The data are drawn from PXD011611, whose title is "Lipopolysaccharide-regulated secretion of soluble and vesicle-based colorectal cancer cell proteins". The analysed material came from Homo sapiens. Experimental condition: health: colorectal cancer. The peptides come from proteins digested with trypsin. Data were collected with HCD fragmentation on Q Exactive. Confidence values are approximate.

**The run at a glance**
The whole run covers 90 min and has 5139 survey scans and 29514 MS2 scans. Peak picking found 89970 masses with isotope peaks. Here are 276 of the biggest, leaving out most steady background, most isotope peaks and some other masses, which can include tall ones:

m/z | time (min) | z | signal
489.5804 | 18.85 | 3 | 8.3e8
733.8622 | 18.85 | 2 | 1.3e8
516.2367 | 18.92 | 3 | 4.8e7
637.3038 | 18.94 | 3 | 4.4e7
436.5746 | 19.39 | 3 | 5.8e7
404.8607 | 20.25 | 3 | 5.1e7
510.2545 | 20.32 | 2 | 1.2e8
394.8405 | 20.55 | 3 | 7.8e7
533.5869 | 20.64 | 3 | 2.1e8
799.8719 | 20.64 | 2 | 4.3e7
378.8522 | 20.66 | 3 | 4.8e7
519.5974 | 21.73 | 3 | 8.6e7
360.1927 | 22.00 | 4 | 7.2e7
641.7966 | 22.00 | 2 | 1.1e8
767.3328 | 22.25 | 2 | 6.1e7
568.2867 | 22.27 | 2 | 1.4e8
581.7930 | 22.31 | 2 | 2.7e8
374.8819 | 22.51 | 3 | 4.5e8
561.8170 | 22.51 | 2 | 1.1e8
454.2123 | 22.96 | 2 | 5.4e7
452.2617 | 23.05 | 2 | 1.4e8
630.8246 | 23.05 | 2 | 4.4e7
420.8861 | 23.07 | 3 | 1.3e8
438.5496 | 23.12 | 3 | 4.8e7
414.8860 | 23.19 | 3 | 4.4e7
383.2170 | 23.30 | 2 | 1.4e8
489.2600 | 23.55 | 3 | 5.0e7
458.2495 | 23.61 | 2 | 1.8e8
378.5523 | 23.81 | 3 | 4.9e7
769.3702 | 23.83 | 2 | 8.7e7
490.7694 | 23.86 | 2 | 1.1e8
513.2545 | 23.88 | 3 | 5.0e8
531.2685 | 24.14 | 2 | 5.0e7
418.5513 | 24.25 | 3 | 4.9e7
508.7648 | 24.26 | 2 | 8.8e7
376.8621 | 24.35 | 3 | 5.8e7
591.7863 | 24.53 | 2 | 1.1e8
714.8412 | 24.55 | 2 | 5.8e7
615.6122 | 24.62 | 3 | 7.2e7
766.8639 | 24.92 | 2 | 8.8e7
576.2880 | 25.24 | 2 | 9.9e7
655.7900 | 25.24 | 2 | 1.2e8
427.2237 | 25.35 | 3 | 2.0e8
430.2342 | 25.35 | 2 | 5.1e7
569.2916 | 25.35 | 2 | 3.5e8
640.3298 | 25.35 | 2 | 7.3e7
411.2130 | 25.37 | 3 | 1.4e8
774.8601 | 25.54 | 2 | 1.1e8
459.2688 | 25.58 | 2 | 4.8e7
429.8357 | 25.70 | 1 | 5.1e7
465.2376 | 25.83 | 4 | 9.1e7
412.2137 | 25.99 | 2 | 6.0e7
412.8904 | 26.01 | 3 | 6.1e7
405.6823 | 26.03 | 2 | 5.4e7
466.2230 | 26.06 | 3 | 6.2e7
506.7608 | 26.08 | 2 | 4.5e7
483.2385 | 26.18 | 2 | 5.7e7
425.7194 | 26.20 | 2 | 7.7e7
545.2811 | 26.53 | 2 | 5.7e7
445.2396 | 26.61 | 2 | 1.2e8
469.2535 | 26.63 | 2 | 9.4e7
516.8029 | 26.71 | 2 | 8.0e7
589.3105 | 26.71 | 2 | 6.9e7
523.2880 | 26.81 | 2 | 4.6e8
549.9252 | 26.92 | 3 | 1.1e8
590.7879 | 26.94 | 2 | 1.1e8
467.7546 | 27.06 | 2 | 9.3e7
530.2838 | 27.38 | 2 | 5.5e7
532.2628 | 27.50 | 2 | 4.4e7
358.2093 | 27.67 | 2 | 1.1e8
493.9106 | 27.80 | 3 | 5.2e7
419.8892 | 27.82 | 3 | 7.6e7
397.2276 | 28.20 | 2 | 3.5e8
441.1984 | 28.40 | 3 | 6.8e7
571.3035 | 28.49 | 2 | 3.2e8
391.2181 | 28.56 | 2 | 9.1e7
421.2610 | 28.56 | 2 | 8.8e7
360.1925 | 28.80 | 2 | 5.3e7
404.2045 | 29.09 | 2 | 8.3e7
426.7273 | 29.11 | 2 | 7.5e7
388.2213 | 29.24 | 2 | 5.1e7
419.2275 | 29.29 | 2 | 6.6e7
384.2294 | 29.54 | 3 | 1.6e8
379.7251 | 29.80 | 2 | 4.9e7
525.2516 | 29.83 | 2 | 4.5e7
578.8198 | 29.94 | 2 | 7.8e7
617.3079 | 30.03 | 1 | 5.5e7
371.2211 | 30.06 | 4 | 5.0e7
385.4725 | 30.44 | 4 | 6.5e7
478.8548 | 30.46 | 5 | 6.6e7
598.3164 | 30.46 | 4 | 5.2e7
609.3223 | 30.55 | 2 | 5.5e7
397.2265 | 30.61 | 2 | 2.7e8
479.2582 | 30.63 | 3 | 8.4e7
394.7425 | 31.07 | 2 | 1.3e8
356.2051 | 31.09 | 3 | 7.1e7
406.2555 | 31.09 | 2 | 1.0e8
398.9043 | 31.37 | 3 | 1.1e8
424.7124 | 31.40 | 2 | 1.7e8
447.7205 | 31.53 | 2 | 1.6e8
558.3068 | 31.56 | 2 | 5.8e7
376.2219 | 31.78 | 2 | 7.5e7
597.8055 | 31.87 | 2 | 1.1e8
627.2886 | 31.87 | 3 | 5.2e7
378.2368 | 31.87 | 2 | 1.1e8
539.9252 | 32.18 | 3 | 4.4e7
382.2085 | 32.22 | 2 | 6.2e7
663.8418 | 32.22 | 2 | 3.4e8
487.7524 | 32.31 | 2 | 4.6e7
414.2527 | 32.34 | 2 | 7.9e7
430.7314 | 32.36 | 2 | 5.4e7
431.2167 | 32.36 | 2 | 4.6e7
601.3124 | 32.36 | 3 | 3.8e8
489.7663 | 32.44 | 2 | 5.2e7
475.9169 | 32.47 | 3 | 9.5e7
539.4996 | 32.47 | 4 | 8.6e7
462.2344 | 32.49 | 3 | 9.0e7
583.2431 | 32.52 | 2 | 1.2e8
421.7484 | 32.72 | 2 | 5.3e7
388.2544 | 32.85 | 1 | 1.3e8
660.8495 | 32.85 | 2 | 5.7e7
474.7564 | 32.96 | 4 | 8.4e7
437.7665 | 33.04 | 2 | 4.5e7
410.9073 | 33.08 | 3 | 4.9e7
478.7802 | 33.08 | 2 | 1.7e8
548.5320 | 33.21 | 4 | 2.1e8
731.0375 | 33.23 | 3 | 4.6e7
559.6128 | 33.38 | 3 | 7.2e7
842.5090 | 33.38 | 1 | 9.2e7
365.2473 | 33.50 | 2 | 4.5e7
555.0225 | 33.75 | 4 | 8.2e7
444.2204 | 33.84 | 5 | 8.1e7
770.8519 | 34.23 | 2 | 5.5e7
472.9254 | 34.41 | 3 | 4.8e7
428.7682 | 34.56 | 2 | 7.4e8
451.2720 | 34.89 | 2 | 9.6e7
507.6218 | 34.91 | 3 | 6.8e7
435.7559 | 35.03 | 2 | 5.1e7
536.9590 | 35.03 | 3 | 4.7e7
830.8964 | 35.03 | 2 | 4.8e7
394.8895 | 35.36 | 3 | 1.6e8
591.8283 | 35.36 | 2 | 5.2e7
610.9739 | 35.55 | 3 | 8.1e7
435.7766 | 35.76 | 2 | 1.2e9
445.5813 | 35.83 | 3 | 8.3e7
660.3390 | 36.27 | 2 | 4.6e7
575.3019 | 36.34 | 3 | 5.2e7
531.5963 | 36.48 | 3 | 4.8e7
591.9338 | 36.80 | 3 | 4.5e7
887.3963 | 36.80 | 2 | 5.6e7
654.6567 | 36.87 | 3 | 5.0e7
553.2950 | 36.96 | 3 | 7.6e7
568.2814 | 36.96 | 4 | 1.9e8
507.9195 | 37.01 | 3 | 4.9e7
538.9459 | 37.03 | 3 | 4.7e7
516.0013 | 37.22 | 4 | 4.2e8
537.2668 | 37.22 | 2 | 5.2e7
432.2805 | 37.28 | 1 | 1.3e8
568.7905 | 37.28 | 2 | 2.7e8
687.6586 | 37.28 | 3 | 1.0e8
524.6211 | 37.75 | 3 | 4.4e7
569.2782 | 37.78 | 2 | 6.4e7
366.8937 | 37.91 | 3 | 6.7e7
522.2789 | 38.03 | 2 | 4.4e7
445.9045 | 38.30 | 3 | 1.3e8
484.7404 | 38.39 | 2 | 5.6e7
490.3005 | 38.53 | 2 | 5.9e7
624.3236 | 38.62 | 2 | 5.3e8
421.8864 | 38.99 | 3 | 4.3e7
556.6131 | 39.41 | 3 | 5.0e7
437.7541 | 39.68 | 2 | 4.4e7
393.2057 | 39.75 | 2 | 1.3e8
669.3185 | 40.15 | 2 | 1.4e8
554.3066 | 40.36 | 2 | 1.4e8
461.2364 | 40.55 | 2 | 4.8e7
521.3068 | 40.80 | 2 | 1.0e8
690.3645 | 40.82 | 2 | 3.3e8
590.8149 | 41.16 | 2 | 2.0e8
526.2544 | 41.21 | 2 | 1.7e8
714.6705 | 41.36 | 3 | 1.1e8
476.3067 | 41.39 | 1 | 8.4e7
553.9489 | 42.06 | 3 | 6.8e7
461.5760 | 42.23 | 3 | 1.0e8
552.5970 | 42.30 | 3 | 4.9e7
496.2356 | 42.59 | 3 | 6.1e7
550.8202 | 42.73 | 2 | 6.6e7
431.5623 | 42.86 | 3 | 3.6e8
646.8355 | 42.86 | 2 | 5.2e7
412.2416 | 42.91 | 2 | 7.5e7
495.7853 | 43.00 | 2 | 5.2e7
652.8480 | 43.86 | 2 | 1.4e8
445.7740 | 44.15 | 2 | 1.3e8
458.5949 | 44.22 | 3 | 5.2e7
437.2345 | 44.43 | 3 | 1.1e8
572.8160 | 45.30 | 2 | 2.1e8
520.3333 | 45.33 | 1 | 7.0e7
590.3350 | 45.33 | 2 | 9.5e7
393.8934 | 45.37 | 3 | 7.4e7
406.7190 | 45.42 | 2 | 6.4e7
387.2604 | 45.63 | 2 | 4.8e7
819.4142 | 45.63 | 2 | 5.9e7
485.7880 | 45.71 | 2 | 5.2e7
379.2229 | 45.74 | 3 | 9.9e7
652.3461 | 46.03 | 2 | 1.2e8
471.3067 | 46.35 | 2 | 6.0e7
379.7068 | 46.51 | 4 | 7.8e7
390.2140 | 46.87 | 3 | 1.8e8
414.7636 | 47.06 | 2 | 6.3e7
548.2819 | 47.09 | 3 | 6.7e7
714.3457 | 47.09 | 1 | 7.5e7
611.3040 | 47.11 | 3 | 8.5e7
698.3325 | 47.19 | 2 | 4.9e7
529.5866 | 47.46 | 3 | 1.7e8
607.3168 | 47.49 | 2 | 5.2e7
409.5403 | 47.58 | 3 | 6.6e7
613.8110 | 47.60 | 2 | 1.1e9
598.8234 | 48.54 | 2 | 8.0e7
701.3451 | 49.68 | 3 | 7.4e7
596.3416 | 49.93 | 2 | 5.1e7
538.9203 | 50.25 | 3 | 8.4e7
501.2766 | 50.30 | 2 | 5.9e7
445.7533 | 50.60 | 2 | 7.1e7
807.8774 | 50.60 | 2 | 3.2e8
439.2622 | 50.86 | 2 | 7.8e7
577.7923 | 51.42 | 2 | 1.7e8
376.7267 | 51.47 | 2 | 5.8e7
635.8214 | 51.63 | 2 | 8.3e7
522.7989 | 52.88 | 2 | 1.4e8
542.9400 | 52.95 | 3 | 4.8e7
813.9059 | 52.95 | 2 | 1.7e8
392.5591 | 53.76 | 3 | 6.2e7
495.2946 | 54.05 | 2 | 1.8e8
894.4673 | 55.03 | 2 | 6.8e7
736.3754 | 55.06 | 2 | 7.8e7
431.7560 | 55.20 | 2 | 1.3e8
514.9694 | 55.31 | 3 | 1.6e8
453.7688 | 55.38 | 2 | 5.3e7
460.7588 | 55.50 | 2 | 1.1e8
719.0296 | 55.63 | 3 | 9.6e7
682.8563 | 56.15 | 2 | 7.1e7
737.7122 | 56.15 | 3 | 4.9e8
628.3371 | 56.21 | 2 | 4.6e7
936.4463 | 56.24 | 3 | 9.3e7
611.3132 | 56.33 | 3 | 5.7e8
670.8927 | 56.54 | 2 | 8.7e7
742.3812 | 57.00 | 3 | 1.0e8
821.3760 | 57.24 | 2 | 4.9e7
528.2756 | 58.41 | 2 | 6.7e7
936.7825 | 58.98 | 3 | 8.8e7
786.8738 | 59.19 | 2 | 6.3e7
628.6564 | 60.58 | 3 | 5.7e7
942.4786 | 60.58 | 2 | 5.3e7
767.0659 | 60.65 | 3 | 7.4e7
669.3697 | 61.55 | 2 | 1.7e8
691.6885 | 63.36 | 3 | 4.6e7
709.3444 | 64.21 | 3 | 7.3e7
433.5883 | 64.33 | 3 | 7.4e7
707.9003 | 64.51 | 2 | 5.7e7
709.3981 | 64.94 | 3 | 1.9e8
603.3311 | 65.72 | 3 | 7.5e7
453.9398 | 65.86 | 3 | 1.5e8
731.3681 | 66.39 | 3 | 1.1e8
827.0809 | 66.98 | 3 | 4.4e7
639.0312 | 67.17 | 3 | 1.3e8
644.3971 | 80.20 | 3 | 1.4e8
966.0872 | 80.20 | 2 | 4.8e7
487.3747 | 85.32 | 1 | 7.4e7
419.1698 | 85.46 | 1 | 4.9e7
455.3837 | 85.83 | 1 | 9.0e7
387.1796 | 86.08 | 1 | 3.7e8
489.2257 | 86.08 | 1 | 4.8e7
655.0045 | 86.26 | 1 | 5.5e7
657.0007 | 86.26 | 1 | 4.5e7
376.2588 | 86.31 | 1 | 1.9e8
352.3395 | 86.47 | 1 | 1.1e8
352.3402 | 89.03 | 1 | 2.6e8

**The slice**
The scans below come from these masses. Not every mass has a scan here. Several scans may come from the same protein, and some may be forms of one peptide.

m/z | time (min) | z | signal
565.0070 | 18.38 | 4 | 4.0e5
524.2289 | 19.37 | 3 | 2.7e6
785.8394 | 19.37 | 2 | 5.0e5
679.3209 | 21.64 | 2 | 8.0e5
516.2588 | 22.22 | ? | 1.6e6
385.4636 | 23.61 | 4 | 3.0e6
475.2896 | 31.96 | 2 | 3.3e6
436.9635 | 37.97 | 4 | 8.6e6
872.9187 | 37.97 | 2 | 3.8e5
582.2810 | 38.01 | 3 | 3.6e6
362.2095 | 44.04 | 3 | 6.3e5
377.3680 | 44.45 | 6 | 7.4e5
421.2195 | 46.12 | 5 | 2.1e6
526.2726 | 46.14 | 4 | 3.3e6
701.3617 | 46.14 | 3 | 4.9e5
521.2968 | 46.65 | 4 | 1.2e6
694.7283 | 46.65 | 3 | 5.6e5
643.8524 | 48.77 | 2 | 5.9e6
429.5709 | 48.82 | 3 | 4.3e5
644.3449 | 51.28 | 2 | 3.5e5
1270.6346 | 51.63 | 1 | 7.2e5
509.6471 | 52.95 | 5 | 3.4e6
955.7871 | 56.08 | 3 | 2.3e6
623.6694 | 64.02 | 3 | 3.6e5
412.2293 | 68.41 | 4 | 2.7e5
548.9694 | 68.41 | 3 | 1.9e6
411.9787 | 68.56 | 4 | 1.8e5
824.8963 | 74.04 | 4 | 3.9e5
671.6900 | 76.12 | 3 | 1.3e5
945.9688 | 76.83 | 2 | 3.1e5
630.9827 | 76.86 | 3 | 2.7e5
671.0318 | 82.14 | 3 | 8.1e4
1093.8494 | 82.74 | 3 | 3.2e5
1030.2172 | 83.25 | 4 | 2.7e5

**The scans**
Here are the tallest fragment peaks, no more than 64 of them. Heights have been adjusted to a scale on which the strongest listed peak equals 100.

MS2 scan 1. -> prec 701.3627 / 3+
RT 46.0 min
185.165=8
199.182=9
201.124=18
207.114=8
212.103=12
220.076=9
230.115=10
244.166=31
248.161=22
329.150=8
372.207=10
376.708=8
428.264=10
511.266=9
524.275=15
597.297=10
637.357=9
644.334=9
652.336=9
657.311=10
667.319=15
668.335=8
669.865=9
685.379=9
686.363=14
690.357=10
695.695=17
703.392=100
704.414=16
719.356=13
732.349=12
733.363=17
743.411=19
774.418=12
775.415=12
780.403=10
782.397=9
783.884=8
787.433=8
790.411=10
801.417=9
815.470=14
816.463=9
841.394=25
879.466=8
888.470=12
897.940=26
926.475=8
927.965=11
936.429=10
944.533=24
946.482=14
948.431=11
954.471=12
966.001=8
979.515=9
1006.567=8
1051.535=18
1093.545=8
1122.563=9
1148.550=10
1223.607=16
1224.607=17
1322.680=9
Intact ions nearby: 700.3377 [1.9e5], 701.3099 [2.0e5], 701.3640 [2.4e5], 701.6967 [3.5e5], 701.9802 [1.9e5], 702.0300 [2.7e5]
Ion assignments: 248.161: y2 | 524.275: y4 | 637.357: y5 | 667.319: b6 | 695.695: precursor-NH3³⁺ | 733.363: b13²⁺ | 774.418: y6 | 780.403: b7 | 879.466: b8 | 888.470: y7 | 927.965: b16²⁺ | 1051.535: precursor²⁺ | 1122.563: y9 | 1223.607: y10 | 1224.607: y10+i | 1322.680: y11
Interpretation: TANKDHLVTAYNHLFETK
Assignment confidence: near certain
Protein: Peptidyl-prolyl cis-trans isomerase FKBP3 (FKBP3, Q00688)

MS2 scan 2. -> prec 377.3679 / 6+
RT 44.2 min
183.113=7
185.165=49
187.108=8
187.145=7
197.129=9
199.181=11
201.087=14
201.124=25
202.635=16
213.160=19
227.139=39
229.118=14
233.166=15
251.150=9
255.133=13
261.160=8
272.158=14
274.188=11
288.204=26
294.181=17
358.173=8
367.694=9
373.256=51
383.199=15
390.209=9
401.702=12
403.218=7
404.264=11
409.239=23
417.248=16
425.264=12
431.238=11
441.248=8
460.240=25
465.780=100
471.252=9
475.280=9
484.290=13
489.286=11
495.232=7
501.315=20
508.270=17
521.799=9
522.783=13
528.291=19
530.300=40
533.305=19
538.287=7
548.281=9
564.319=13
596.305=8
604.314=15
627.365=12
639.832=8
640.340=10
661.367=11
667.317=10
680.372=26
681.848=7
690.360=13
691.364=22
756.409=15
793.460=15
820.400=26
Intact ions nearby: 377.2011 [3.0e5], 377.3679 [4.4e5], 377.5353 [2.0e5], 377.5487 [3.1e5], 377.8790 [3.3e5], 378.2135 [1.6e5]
Ion assignments: 202.635: y3²⁺ | 403.218: y9³⁺ | 404.264: y3 | 431.238: b8-H2O²⁺ | 522.783: y8²⁺ | 533.305: y4 | 604.314: y9²⁺ | 639.832: y10²⁺ | 640.340: y10²⁺+i | 667.317: b6 | 680.372: y5 | 681.848: y11-NH3²⁺ | 690.360: y11²⁺ | 793.460: y6
Interpretation: TANKDHLVTAYNHLFETKR picked at isotope +1
Assignment confidence: near certain
Protein: Peptidyl-prolyl cis-trans isomerase FKBP3 (FKBP3, Q00688)

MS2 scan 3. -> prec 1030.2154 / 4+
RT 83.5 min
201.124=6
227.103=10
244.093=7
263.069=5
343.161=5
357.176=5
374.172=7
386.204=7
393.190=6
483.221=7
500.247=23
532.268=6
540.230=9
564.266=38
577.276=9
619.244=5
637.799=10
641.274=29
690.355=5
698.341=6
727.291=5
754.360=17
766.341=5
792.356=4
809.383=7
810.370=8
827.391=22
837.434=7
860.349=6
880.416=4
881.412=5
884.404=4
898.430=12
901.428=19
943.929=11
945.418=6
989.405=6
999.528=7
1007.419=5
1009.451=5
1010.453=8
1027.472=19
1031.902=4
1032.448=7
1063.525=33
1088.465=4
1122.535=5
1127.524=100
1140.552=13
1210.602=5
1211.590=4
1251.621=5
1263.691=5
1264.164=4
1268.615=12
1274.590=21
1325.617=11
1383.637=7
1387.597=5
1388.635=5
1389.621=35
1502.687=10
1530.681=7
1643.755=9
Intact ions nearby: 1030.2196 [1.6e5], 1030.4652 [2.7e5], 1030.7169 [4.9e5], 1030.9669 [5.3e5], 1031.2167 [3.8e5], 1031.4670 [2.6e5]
Ion assignments: 201.124: b2 | 227.103: int(PE) | 244.093: int(QD) | 263.069: int(DM[Oxidation]) | 343.161: int(NEV) | 357.176: int(LQD) | 374.172: int(FPE) | 386.204: b4 | 483.221: b5-NH3 | 500.247: b5 | 540.230: y4 | 564.266: y9²⁺ | 637.799: y10²⁺ | 641.274: y5 | 698.341: b7 | 754.360: y6 | 809.383: b8-H2O | 810.370: b8-NH3 | 827.391: b8 | 880.416: b9-H2O | 884.404: y7-NH3 | 898.430: b9 | 901.428: y7 | 1009.451: y18²⁺ | 1010.453: b10-NH3 | 1027.472: b10 | 1122.535: b11-H2O | 1127.524: y9 | 1140.552: b11 | 1268.615: b12 | 1274.590: y10 | 1383.637: b13 | 1389.621: y11 | 1502.687: a14 | 1530.681: b14 | 1643.755: b15
Interpretation: SLGQNPTEAELQDM[Oxidation]INEVDADGNGTIDFPEFLTMM[Dioxidation]AR
Assignment confidence: toss-up
Alternative assignments: SLGQNPTEAELQDM[Oxidation]INEVDADGNGTIDFPEFLTM[Dioxidation]MAR (long shot)
Protein: Calmodulin-1 (CALM1, P0DP23)

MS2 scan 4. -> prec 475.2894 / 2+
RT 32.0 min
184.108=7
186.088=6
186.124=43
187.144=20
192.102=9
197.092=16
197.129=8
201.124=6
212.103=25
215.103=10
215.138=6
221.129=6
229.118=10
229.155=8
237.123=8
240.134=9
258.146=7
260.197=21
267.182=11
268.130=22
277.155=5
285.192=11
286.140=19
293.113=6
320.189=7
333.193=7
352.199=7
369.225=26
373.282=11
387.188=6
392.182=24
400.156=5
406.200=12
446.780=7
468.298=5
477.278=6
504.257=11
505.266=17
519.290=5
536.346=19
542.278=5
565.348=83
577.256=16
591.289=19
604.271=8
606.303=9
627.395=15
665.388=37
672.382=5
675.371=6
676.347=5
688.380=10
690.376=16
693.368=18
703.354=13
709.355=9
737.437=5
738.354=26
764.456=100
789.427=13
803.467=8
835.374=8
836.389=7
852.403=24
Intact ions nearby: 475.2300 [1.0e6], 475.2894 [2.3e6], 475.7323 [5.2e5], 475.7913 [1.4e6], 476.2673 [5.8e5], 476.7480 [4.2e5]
Ion assignments: 186.124: b2 | 260.197: y2 | 267.182: b3-H2O | 285.192: b3 | 373.282: y3 | 392.182: int(VEY) | 406.200: int(EYL) | 446.780: y7²⁺ | 505.266: int(VEYL) | 536.346: y4 | 665.388: y5 | 690.376: b6 | 764.456: y6 | 803.467: b7
Interpretation: GKVEYLLK
Assignment confidence: near certain
Protein: Chromobox protein homolog 1 (CBX1, P83916)
Likely also present: PNFSGNWK, 2+, precursor 475.23. Ions: 212.103: b2 | 333.193: y2 | 504.257: y4 | 591.289: y5 | 738.354: y6 | 852.403: y7

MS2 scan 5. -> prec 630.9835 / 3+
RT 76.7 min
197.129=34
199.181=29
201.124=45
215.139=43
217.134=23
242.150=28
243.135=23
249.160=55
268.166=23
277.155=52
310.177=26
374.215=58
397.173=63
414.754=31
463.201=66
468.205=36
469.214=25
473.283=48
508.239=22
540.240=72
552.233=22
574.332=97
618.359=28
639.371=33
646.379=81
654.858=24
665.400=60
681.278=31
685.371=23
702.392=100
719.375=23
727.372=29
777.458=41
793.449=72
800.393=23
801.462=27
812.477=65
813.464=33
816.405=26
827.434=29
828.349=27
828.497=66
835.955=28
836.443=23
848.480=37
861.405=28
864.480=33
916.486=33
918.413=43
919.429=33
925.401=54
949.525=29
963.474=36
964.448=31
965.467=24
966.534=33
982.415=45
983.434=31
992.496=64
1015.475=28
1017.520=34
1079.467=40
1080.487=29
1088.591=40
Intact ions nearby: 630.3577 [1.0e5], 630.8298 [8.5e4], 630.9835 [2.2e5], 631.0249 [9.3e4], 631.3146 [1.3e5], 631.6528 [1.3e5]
Ion assignments: 268.166: b3 | 463.201: y7²⁺ | 508.239: y9-CH4SO²⁺ | 540.240: y9²⁺ | 552.233: y4 | 665.400: b7 | 681.278: y5 | 812.477: b8 | 828.349: y6 | 861.405: y7-CH4SO | 925.401: y7 | 949.525: b10-NH3 | 966.534: b10 | 982.415: y8 | 1015.475: y9-CH4SO | 1079.467: y9
Interpretation: LPGLLGNFPGPFEEEM[Oxidation]K
Assignment confidence: near certain
Protein: Acid ceramidase (ASAH1, Q13510)
Likely also present: LYIGLAGLATDVQTVAQR, 3+, precursor 630.36. Ions: 277.155: b2 | 374.215: y3 | 473.283: y4 | 574.332: y5 | 702.392: y6 | 801.462: y7 | 916.486: y8

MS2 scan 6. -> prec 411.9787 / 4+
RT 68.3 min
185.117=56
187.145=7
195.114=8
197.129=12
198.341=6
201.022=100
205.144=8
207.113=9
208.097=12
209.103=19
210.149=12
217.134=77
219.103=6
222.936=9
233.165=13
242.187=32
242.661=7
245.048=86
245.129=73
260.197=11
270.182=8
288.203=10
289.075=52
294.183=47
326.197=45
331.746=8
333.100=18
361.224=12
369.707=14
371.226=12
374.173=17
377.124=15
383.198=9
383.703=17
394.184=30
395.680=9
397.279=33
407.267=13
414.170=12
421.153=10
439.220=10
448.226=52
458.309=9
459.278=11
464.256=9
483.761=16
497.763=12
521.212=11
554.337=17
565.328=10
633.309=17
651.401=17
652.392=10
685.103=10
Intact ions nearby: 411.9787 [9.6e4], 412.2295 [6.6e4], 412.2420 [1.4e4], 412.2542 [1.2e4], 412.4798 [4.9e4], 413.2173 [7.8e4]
Ion assignments: 207.113: b6³⁺ | 209.103: b2 | 294.183: y2 | 326.197: y5²⁺ | 374.173: int(PFE) | 383.703: b7²⁺ | 394.184: b4 | 407.267: y3 | 439.220: b8-H2O²⁺ | 448.226: b8²⁺ | 497.763: b9²⁺ | 554.337: y4
Interpretation: HANAKPFEVPFLKF
Assignment confidence: near certain
Protein: ADP-sugar pyrophosphatase (NUDT5, Q9UKK9)

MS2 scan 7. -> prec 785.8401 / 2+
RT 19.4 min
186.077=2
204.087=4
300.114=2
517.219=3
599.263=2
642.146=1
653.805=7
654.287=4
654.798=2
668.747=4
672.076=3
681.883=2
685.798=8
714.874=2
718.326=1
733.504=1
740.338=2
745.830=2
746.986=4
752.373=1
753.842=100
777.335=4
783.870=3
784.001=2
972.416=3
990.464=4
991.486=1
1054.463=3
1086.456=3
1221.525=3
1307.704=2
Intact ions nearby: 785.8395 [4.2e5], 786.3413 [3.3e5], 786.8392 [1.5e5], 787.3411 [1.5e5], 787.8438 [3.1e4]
Ion assignments: 517.219: b4 | 599.263: y4 | 653.805: y11-CH4SO²⁺ | 685.798: y11²⁺ | 753.842: precursor-CH4SO²⁺ | 777.335: precursor-NH3²⁺ | 972.416: b9 | 990.464: y9-CH4SO | 1054.463: y9 | 1086.456: b10
Interpretation: AEC[Carbamidomethyl]RPAASENYM[Oxidation]R
Assignment confidence: very likely
Protein: General transcription factor IIF subunit 2 (GTF2F2, P13984)

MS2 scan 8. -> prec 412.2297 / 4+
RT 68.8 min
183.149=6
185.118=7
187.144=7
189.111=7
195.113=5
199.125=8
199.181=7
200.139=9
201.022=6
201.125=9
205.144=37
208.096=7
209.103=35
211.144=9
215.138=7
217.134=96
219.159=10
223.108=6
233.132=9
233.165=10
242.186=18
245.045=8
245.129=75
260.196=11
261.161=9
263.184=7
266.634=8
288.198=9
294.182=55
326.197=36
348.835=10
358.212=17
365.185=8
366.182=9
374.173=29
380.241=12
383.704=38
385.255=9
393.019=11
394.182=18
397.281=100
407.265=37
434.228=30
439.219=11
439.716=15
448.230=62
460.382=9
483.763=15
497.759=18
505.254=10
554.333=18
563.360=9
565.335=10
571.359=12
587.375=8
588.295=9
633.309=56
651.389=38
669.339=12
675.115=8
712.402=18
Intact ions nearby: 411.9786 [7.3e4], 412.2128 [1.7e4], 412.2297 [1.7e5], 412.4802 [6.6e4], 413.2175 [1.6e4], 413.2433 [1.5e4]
Ion assignments: 209.103: b2 | 294.182: y2 | 326.197: y5²⁺ | 358.212: int(PFL) | 374.173: int(PFE) | 383.704: b7²⁺ | 394.182: b4 | 407.265: y3 | 439.219: b8-H2O²⁺ | 439.716: b8-NH3²⁺ | 448.230: b8²⁺ | 497.759: b9²⁺ | 505.254: b5-NH3 | 554.333: y4 | 651.389: y5
Interpretation: HANAKPFEVPFLKF picked at isotope +1
Assignment confidence: near certain
Protein: ADP-sugar pyrophosphatase (NUDT5, Q9UKK9)

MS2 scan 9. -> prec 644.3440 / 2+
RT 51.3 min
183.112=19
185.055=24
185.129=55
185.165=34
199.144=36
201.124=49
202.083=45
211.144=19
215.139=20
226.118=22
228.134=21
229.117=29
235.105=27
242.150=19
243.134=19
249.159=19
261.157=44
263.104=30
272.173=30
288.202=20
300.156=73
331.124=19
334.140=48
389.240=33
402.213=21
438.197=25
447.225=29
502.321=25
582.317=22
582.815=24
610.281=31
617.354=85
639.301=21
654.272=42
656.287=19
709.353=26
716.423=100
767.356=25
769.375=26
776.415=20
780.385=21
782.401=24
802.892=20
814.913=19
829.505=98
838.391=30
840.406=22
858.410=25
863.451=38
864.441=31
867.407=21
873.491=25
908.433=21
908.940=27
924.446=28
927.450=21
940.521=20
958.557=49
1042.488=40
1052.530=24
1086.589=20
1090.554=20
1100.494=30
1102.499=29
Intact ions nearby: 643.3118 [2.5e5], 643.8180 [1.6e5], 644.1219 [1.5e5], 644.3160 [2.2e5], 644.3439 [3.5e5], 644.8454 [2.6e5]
Ion assignments: 185.055: b2-NH3 | 202.083: b2 | 331.124: b3 | 389.240: y3 | 502.321: y4 | 617.354: y5 | 716.423: y6 | 829.505: y7 | 940.521: y8-NH3 | 1086.589: y9
Interpretation: SNQ[Deamidated]QLVDIIEK
Assignment confidence: very likely
Alternative assignments: SNQQ[Deamidated]LVDIIEK (long shot)
Protein: Proteasome activator complex subunit 3 (PSME3, P61289)

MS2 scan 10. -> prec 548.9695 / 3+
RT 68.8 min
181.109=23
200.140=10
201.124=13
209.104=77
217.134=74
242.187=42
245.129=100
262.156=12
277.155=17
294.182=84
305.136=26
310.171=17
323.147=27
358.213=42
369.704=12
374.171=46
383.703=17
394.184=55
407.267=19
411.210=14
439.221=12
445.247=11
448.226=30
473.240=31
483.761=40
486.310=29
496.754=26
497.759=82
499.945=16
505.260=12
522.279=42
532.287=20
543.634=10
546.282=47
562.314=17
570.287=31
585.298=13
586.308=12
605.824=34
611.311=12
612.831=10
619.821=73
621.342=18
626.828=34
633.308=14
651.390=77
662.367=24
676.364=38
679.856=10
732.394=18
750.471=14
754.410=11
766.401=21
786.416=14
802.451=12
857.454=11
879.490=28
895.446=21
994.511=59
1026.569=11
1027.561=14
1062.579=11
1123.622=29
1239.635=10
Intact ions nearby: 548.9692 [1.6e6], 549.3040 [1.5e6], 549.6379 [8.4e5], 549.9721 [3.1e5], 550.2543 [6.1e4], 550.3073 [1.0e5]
The same neutral mass as scan 6, at another charge. Recurring here: that scan's b2, b4, b7²⁺, b8²⁺, b9²⁺, y2 and y3.
Ion assignments: 181.109: a2 | 200.140: int(AK) | 209.104: b2 | 217.134: int(PF-CO) | 242.187: int(LK) | 245.129: int(PF) | 277.155: y2-NH3 | 294.182: y2 | 305.136: b3-H2O | 310.171: b6²⁺ | 323.147: b3 | 358.213: int(PFL) | 374.171: int(PFE) | 383.703: b7²⁺ | 394.184: b4 | 407.267: y3 | 439.221: b8-H2O²⁺ | 448.226: b8²⁺ | 473.240: int(PFEV) | 486.310: int(PFLK) | 497.759: b9²⁺ | 522.279: b5 | 546.282: b10²⁺ | 562.314: y9²⁺ | 611.311: b11-NH3²⁺ | 619.821: b11²⁺ | 651.390: y5 | 676.364: b12²⁺ | 766.401: b7 | 895.446: b8 | 994.511: b9 | 1026.569: y8 | 1123.622: y9
Interpretation: HANAKPFEVPFLKF
Assignment confidence: near certain
Protein: ADP-sugar pyrophosphatase (NUDT5, Q9UKK9)

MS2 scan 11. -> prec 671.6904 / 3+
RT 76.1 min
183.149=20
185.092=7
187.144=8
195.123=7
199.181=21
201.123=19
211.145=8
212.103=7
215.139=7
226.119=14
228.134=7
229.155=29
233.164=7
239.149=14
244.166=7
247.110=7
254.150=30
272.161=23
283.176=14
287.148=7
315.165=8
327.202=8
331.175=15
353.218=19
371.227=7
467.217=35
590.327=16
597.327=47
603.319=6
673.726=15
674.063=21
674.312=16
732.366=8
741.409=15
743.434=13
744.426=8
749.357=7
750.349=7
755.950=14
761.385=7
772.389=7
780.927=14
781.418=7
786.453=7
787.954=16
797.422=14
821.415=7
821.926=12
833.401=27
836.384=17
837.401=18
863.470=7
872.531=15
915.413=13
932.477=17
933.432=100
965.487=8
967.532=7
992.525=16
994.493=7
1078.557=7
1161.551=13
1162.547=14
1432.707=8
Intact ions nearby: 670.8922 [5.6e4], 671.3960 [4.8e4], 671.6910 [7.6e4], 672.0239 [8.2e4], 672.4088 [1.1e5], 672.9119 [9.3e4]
Ion assignments: 244.166: a3 | 254.150: b3-H2O | 272.161: b3 | 353.218: b4-H2O | 371.227: b4 | 467.217: y8²⁺ | 597.327: int(PIASID) | 674.312: y5-H2O | 749.357: y6 | 821.926: y15²⁺ | 836.384: y7 | 915.413: y8-H2O | 933.432: y8 | 967.532: b10 | 1161.551: y10 | 1162.547: y10+i | 1432.707: y13
Interpretation: GLTVPIASIDIPSGW[Oxidation]DVEK
Assignment confidence: long shot
Protein: NAD(P)H-hydrate epimerase (NAXE, Q8NCW5), if the peptide is right

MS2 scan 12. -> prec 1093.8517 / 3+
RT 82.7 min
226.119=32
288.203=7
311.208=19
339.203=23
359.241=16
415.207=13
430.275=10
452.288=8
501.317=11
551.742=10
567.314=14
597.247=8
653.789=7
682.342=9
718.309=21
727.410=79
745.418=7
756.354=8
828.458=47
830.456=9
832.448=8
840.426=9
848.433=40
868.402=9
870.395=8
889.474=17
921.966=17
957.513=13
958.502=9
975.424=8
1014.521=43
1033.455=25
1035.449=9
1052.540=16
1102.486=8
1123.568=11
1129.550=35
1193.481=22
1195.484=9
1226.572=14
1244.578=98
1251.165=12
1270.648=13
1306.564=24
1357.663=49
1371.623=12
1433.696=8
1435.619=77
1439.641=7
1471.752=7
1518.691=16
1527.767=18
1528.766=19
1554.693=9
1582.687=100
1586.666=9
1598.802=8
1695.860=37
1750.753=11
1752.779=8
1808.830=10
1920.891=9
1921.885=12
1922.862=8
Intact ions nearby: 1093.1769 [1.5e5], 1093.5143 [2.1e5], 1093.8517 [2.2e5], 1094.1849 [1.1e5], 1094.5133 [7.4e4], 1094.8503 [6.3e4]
Ion assignments: 226.119: int(PAG) | 288.203: y2 | 339.203: int(PAGL) | 359.241: y3 | 415.207: b3-H2O | 430.275: y4 | 452.288: int(PAGLI) | 501.317: y5 | 567.314: int(PAGLID) | 727.410: y7 | 828.458: y8 | 848.433: y17²⁺ | 921.966: y18²⁺ | 957.513: y9 | 1014.521: y10 | 1129.550: y11 | 1244.578: y12 | 1357.663: y13 | 1527.767: y15 | 1528.766: y15+i | 1598.802: y16 | 1695.860: y17 | 1752.779: b15
Interpretation: QFR[Deamidated]PPMGGYC[Carbamidomethyl]IEFPAGLIDDGETPEAAALR
Assignment confidence: very likely
Protein: ADP-sugar pyrophosphatase (NUDT5, Q9UKK9)

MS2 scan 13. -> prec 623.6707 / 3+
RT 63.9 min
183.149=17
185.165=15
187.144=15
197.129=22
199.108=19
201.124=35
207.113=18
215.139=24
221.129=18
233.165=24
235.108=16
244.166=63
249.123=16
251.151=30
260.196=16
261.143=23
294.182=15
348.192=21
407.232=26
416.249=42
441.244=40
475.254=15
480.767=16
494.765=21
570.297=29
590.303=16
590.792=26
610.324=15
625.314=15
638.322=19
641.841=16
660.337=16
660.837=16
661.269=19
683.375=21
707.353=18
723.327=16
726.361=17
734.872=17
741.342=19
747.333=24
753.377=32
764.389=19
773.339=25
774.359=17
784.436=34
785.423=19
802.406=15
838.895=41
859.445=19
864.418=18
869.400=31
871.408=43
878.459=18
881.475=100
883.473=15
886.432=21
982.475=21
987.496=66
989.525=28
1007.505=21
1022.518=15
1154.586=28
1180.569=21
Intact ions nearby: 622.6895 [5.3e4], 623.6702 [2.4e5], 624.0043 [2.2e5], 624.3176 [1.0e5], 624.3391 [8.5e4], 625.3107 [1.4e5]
Ion assignments: 244.166: y2 | 251.151: b2 | 407.232: y3 | 441.244: y7²⁺ | 475.254: int(PTIY) | 494.765: b8²⁺ | 570.297: y4 | 638.322: int(PTIYY) | 641.841: b11-NH3²⁺ | 683.375: y5 | 784.436: y6 | 881.475: y7
Interpretation: HLKLFGYEPTIYYPK
Assignment confidence: near certain
Protein: NAD(P)H-hydrate epimerase (NAXE, Q8NCW5)

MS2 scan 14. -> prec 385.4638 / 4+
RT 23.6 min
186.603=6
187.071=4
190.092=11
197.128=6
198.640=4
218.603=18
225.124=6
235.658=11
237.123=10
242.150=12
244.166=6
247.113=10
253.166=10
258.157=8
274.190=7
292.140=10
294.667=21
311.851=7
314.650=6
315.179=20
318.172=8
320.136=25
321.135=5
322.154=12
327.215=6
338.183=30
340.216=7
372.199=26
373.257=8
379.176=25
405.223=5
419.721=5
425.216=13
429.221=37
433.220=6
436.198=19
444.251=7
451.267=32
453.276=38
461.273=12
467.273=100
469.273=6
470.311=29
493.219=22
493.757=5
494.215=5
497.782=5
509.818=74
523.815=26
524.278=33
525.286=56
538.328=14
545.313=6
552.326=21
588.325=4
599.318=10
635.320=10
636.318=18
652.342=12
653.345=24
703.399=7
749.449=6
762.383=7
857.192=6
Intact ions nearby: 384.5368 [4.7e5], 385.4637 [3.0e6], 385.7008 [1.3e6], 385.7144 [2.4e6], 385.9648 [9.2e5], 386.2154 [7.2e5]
Ion assignments: 186.603: y4-CH4SO²⁺ | 190.092: y3²⁺ | 218.603: y4²⁺ | 247.113: y5²⁺ | 253.166: b2-NH3 | 258.157: y2-CH4SO | 311.851: b10³⁺ | 315.179: y3-CH4SO | 322.154: y2 | 327.215: b3 | 372.199: y4-CH4SO | 379.176: y3 | 429.221: y5-CH4SO | 436.198: y4 | 467.273: b10²⁺ | 493.219: y5 | 523.815: b11²⁺ | 552.326: b12²⁺
Interpretation: LRGPGGPR[Dimethyl]GGLGGGM[Oxidation]R
Assignment confidence: long shot
Protein: Ras GTPase-activating protein-binding protein 1 (G3BP1, Q13283), if the peptide is right

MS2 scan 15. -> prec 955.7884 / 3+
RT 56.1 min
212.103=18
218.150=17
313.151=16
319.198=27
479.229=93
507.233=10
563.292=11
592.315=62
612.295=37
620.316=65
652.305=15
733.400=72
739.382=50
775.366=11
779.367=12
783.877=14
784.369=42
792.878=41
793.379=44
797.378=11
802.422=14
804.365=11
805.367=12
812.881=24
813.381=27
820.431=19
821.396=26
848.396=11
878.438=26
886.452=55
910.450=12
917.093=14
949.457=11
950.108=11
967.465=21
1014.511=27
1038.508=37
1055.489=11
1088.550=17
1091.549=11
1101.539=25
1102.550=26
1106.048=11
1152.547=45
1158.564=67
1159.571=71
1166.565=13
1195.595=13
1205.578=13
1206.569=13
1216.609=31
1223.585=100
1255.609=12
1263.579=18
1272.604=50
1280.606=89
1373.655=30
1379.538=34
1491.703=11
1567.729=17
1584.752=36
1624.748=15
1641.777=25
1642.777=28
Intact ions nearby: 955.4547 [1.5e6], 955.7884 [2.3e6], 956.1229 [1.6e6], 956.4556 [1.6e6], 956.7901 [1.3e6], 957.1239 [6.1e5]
Ion assignments: none
Interpretation: unidentified

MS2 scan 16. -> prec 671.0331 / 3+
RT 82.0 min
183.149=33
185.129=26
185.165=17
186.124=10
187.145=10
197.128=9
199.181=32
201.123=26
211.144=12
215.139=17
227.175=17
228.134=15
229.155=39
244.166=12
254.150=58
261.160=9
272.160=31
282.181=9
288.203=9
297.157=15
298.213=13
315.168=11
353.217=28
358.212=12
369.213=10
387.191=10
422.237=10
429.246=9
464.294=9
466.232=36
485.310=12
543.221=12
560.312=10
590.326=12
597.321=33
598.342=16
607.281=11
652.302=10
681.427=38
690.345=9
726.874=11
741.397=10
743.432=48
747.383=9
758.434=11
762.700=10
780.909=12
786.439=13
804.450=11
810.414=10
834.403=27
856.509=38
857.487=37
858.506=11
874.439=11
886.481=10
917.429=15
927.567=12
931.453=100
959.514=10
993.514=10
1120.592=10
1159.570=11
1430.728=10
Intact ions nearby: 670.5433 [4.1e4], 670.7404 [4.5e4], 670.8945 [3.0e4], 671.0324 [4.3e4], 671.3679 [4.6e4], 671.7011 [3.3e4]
Ion assignments: none
Interpretation: no confident match

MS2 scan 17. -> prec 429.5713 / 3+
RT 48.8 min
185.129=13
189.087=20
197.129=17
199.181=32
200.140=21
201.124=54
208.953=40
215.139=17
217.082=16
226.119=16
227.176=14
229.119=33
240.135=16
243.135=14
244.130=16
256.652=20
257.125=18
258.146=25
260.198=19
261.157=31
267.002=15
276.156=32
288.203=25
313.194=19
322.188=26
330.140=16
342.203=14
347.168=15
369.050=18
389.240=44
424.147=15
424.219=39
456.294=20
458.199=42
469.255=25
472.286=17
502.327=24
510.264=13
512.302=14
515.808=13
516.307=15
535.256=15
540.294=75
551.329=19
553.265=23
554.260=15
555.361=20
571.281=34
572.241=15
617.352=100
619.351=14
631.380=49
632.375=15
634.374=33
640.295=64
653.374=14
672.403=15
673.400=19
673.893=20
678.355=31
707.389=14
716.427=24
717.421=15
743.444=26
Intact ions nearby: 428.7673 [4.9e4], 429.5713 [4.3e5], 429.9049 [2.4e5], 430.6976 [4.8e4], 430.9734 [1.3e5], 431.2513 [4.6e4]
Relative to scan 9, this peptide measures about 0.98 Da lighter. The peaks in common include that scan's y3, y4, y5 and y6. Shifted by that mass: scan 9's b3 to 330.140.
Ion assignments: 258.146: y2-H2O | 276.156: y2 | 330.140: b3 | 342.203: int(DII) | 389.240: y3 | 458.199: b4 | 502.327: y4 | 553.265: b5-H2O | 554.260: b5-NH3 | 571.281: b5 | 617.352: y5 | 716.427: y6
Interpretation: SNQQLVDIIEK
Assignment confidence: near certain
Protein: Proteasome activator complex subunit 3 (PSME3, P61289)

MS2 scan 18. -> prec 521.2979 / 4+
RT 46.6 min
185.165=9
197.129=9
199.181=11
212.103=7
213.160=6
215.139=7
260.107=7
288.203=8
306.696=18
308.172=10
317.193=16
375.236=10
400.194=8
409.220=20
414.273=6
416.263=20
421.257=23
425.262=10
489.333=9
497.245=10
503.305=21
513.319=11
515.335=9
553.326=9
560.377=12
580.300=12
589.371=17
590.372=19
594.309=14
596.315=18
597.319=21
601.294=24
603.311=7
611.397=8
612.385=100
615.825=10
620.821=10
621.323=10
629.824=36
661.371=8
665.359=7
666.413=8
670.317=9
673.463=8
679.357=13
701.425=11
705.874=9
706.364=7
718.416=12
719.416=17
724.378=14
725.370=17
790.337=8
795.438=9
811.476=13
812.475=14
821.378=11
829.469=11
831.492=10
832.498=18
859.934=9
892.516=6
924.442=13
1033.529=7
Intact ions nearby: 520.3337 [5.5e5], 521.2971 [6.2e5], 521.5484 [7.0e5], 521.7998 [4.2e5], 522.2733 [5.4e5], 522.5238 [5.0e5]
Ion assignments: 306.696: y5²⁺ | 416.263: y3 | 515.335: y4 | 594.309: b11²⁺ | 612.385: y5 | 620.821: b12-H2O²⁺ | 621.323: b12-H2O²⁺+i | 629.824: b12²⁺ | 679.357: b13²⁺
Interpretation: TTRKEQTADGVAVIPVLQR
Assignment confidence: very likely
Protein: ADP-sugar pyrophosphatase (NUDT5, Q9UKK9)

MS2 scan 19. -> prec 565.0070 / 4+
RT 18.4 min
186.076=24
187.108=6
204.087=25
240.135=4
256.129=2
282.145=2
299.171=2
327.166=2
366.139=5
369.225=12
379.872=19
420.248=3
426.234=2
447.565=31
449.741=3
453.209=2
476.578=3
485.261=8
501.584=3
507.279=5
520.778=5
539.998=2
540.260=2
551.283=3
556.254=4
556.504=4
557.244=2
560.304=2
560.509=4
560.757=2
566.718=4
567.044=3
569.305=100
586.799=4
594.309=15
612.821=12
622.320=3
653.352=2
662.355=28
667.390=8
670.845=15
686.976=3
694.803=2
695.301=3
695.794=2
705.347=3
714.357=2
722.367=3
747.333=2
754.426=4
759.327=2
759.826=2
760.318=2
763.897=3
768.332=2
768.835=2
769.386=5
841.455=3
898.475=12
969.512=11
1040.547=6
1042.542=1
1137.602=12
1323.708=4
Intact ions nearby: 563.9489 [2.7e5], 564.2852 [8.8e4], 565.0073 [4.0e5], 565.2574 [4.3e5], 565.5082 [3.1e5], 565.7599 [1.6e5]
Ion assignments: 282.145: b3-NH3 | 299.171: b3 | 420.248: y4 | 507.279: y5 | 557.244: b5-H2O | 560.509: precursor-H2O⁴⁺ | 560.757: precursor-NH3⁴⁺ | 594.309: y6 | 694.803: b12-H2O²⁺ | 695.301: b12-NH3²⁺ | 705.347: y7-NH3 | 722.367: y7 | 759.327: b13-H2O²⁺ | 759.826: b13-NH3²⁺ | 768.332: b13²⁺ | 768.835: y14-H2O²⁺
Interpretation: QAVEM[Oxidation]KN[Deamidated]DKSEEEQSSSSVK
Assignment confidence: likely
Alternative assignments: Q[Deamidated]AVEM[Oxidation]KNDKSEEEQSSSSVK (long shot)
Protein: Heterogeneous nuclear ribonucleoproteins C1/C2 (HNRNPC, P07910), if the peptide is right

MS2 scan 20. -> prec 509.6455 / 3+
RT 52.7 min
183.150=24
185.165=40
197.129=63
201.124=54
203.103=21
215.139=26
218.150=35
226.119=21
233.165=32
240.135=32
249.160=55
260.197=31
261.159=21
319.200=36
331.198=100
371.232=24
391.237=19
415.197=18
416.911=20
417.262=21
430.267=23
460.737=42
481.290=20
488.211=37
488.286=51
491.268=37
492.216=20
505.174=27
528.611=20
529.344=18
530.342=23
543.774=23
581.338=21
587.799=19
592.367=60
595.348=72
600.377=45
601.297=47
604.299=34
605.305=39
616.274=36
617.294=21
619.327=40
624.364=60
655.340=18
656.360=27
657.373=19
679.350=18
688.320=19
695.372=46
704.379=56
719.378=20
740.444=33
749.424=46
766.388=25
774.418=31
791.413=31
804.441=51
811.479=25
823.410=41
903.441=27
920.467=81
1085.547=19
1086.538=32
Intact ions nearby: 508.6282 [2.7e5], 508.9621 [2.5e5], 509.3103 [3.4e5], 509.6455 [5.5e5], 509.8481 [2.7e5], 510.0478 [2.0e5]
Ion assignments: 197.129: b2 | 331.198: y3 | 391.237: b4 | 430.267: y4 | 488.286: b5 | 529.344: y5 | 600.377: y6
Interpretation: VPPPPPIARAVVPSK picked at isotope +2
Assignment confidence: toss-up
Protein: Heterogeneous nuclear ribonucleoproteins C1/C2 (HNRNPC, P07910), if the peptide is right

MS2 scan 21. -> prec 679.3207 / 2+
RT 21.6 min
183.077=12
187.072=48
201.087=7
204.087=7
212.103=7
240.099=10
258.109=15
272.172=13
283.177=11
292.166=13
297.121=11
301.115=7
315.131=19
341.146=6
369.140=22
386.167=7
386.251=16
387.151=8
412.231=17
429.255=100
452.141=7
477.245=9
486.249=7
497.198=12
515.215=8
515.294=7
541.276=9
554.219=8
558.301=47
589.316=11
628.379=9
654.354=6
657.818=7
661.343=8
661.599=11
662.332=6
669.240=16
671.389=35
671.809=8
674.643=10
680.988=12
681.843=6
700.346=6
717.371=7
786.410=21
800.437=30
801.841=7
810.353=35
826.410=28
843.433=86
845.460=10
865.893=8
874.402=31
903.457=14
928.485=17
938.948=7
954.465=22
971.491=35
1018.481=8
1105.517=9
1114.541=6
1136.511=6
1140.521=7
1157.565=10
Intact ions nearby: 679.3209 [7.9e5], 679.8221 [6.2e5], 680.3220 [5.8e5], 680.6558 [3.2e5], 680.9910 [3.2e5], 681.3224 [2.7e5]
Ion assignments: 183.077: b2-H2O | 187.072: int(GE) | 201.087: b2 | 240.099: b3-H2O | 258.109: b3 | 297.121: int(GEQ-H2O) | 301.115: int(QGD) | 315.131: int(GEQ) | 369.140: b4-H2O | 386.167: int(AGEQ) | 387.151: b4 | 412.231: y3-NH3 | 429.255: y3 | 477.245: y8-H2O²⁺ | 486.249: y8²⁺ | 497.198: b5-H2O | 515.215: b5 | 541.276: y4-NH3 | 554.219: b6-H2O | 558.301: y4 | 654.354: y5-NH3 | 671.389: y5 | 786.410: y6 | 826.410: y7-NH3 | 843.433: y7 | 954.465: y8-NH3 | 971.491: y8 | 1140.521: y10-NH3 | 1157.565: y10
Interpretation: EAGEQGDIEPRR[Deamidated]
Assignment confidence: toss-up
Alternative assignments: EAGEQGDIEPR[Deamidated]R (long shot)
Protein: Ras GTPase-activating protein-binding protein 1 (G3BP1, Q13283)

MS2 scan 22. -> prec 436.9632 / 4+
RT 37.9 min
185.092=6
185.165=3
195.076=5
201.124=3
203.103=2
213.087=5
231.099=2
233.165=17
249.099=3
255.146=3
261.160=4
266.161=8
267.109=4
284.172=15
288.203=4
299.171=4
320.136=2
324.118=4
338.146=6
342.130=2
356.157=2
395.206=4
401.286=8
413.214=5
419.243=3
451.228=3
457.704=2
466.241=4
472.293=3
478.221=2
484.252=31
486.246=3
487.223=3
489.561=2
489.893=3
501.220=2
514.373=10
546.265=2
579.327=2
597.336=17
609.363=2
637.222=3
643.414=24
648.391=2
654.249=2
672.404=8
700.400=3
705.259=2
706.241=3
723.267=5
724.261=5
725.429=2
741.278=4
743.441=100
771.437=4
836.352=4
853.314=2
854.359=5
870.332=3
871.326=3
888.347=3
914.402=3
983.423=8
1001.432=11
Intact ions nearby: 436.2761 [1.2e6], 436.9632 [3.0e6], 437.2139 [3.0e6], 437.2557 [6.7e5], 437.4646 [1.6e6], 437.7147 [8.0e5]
Ion assignments: 233.165: a2 | 261.160: b2 | 266.161: y2-H2O | 284.172: y2 | 299.171: y5²⁺ | 320.136: int(AEH-H2O) | 338.146: int(AEH) | 395.206: y3-H2O | 413.214: y3 | 451.228: int(LAEH) | 457.704: b8²⁺ | 466.241: y4-H2O | 484.252: y4 | 501.220: b9²⁺ | 579.327: y5-H2O | 597.336: y5 | 914.402: b8 | 983.423: b9-H2O | 1001.432: b9
Interpretation: FLQEHGSDSFLAEHK
Assignment confidence: near certain
Protein: Peptidyl-prolyl cis-trans isomerase FKBP3 (FKBP3, Q00688)

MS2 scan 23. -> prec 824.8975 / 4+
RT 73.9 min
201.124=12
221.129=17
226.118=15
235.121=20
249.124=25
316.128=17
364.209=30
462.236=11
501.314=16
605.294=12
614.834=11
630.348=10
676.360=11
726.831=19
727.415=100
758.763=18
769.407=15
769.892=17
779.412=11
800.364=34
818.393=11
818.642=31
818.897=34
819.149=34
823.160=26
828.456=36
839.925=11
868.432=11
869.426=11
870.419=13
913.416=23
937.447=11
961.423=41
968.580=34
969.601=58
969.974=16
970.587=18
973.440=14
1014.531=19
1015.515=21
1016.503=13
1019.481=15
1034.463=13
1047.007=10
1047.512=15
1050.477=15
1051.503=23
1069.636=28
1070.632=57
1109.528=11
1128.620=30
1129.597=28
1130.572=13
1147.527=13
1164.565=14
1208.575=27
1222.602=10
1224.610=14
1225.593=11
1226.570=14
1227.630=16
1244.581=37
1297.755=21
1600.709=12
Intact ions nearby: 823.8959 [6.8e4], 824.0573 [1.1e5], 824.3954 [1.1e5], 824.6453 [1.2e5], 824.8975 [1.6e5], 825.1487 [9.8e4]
Ion assignments: 226.118: int(PAG) | 364.209: y7²⁺ | 501.314: y5 | 630.348: y6 | 726.831: b12²⁺ | 727.415: y7 | 800.364: b13²⁺ | 828.456: y8 | 839.925: y17-NH3²⁺ | 869.426: b8-H2O | 1014.531: y10 | 1050.477: b9 | 1226.570: y12-H2O | 1244.581: y12
Interpretation: QFRPPM[Oxidation]GGYC[Carbamidomethyl]IEFPAGLIDDGETPEAAALR picked at isotope +2
Assignment confidence: very likely
Protein: ADP-sugar pyrophosphatase (NUDT5, Q9UKK9)

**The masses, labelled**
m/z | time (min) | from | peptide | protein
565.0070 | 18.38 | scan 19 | QAVEM[Oxidation]KN[Deamidated]DKSEEEQSSSSVK (uncertain) | HNRNPC, if the peptide is right
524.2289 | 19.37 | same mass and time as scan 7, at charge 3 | AEC[Carbamidomethyl]RPAASENYM[Oxidation]R | GTF2F2
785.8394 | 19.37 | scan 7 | AEC[Carbamidomethyl]RPAASENYM[Oxidation]R | GTF2F2
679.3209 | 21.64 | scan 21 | EAGEQGDIEPRR[Deamidated] (site uncertain) | G3BP1
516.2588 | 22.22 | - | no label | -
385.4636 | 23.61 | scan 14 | LRGPGGPR[Dimethyl]GGLGGGM[Oxidation]R (only a guess) | G3BP1, if the peptide is right
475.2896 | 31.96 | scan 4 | GKVEYLLK | CBX1
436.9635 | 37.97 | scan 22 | FLQEHGSDSFLAEHK | FKBP3
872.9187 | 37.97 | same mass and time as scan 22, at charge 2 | FLQEHGSDSFLAEHK | FKBP3
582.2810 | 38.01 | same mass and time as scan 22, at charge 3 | FLQEHGSDSFLAEHK | FKBP3
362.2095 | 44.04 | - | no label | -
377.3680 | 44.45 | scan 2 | TANKDHLVTAYNHLFETKR picked at isotope +1 | FKBP3
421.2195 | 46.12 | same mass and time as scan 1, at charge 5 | TANKDHLVTAYNHLFETK | FKBP3
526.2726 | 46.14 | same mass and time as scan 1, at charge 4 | TANKDHLVTAYNHLFETK | FKBP3
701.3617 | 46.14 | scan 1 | TANKDHLVTAYNHLFETK | FKBP3
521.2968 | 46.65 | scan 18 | TTRKEQTADGVAVIPVLQR | NUDT5
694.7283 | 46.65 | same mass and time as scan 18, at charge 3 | TTRKEQTADGVAVIPVLQR | NUDT5
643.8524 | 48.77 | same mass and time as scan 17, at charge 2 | SNQQLVDIIEK | PSME3
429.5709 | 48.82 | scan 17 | SNQQLVDIIEK | PSME3
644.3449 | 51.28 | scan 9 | SNQ[Deamidated]QLVDIIEK (site uncertain) | PSME3
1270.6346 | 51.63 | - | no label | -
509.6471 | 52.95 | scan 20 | VPPPPPIARAVVPSK picked at isotope +2 (uncertain) | HNRNPC, if the peptide is right
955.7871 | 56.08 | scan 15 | no label | -
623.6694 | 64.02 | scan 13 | HLKLFGYEPTIYYPK | NAXE
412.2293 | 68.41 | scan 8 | HANAKPFEVPFLKF picked at isotope +1 | NUDT5
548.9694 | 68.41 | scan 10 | HANAKPFEVPFLKF | NUDT5
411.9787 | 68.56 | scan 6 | HANAKPFEVPFLKF | NUDT5
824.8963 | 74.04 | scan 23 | QFRPPM[Oxidation]GGYC[Carbamidomethyl]IEFPAGLIDDGETPEAAALR picked at isotope +2 | NUDT5
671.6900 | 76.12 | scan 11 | GLTVPIASIDIPSGW[Oxidation]DVEK (only a guess) | NAXE, if the peptide is right
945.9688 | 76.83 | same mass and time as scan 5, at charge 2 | LPGLLGNFPGPFEEEM[Oxidation]K | ASAH1
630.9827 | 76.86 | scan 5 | LPGLLGNFPGPFEEEM[Oxidation]K | ASAH1
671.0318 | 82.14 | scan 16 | no label | -
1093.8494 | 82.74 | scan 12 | QFR[Deamidated]PPMGGYC[Carbamidomethyl]IEFPAGLIDDGETPEAAALR | NUDT5
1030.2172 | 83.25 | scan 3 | SLGQNPTEAELQDM[Oxidation]INEVDADGNGTIDFPEFLTMM[Dioxidation]AR (site uncertain) | CALM1

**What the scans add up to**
- Scans 1, 2 and 22: 3 peptides of Peptidyl-prolyl cis-trans isomerase FKBP3 (FKBP3, Q00688). These scans cover residues 28-42 and 53-71 of its 224 residues.
- Scans 6, 8, 10, 12, 18 and 23: 3 peptides of ADP-sugar pyrophosphatase (NUDT5, Q9UKK9). These scans cover residues 52-70, 82-111 and 206-219 of its 219 residues.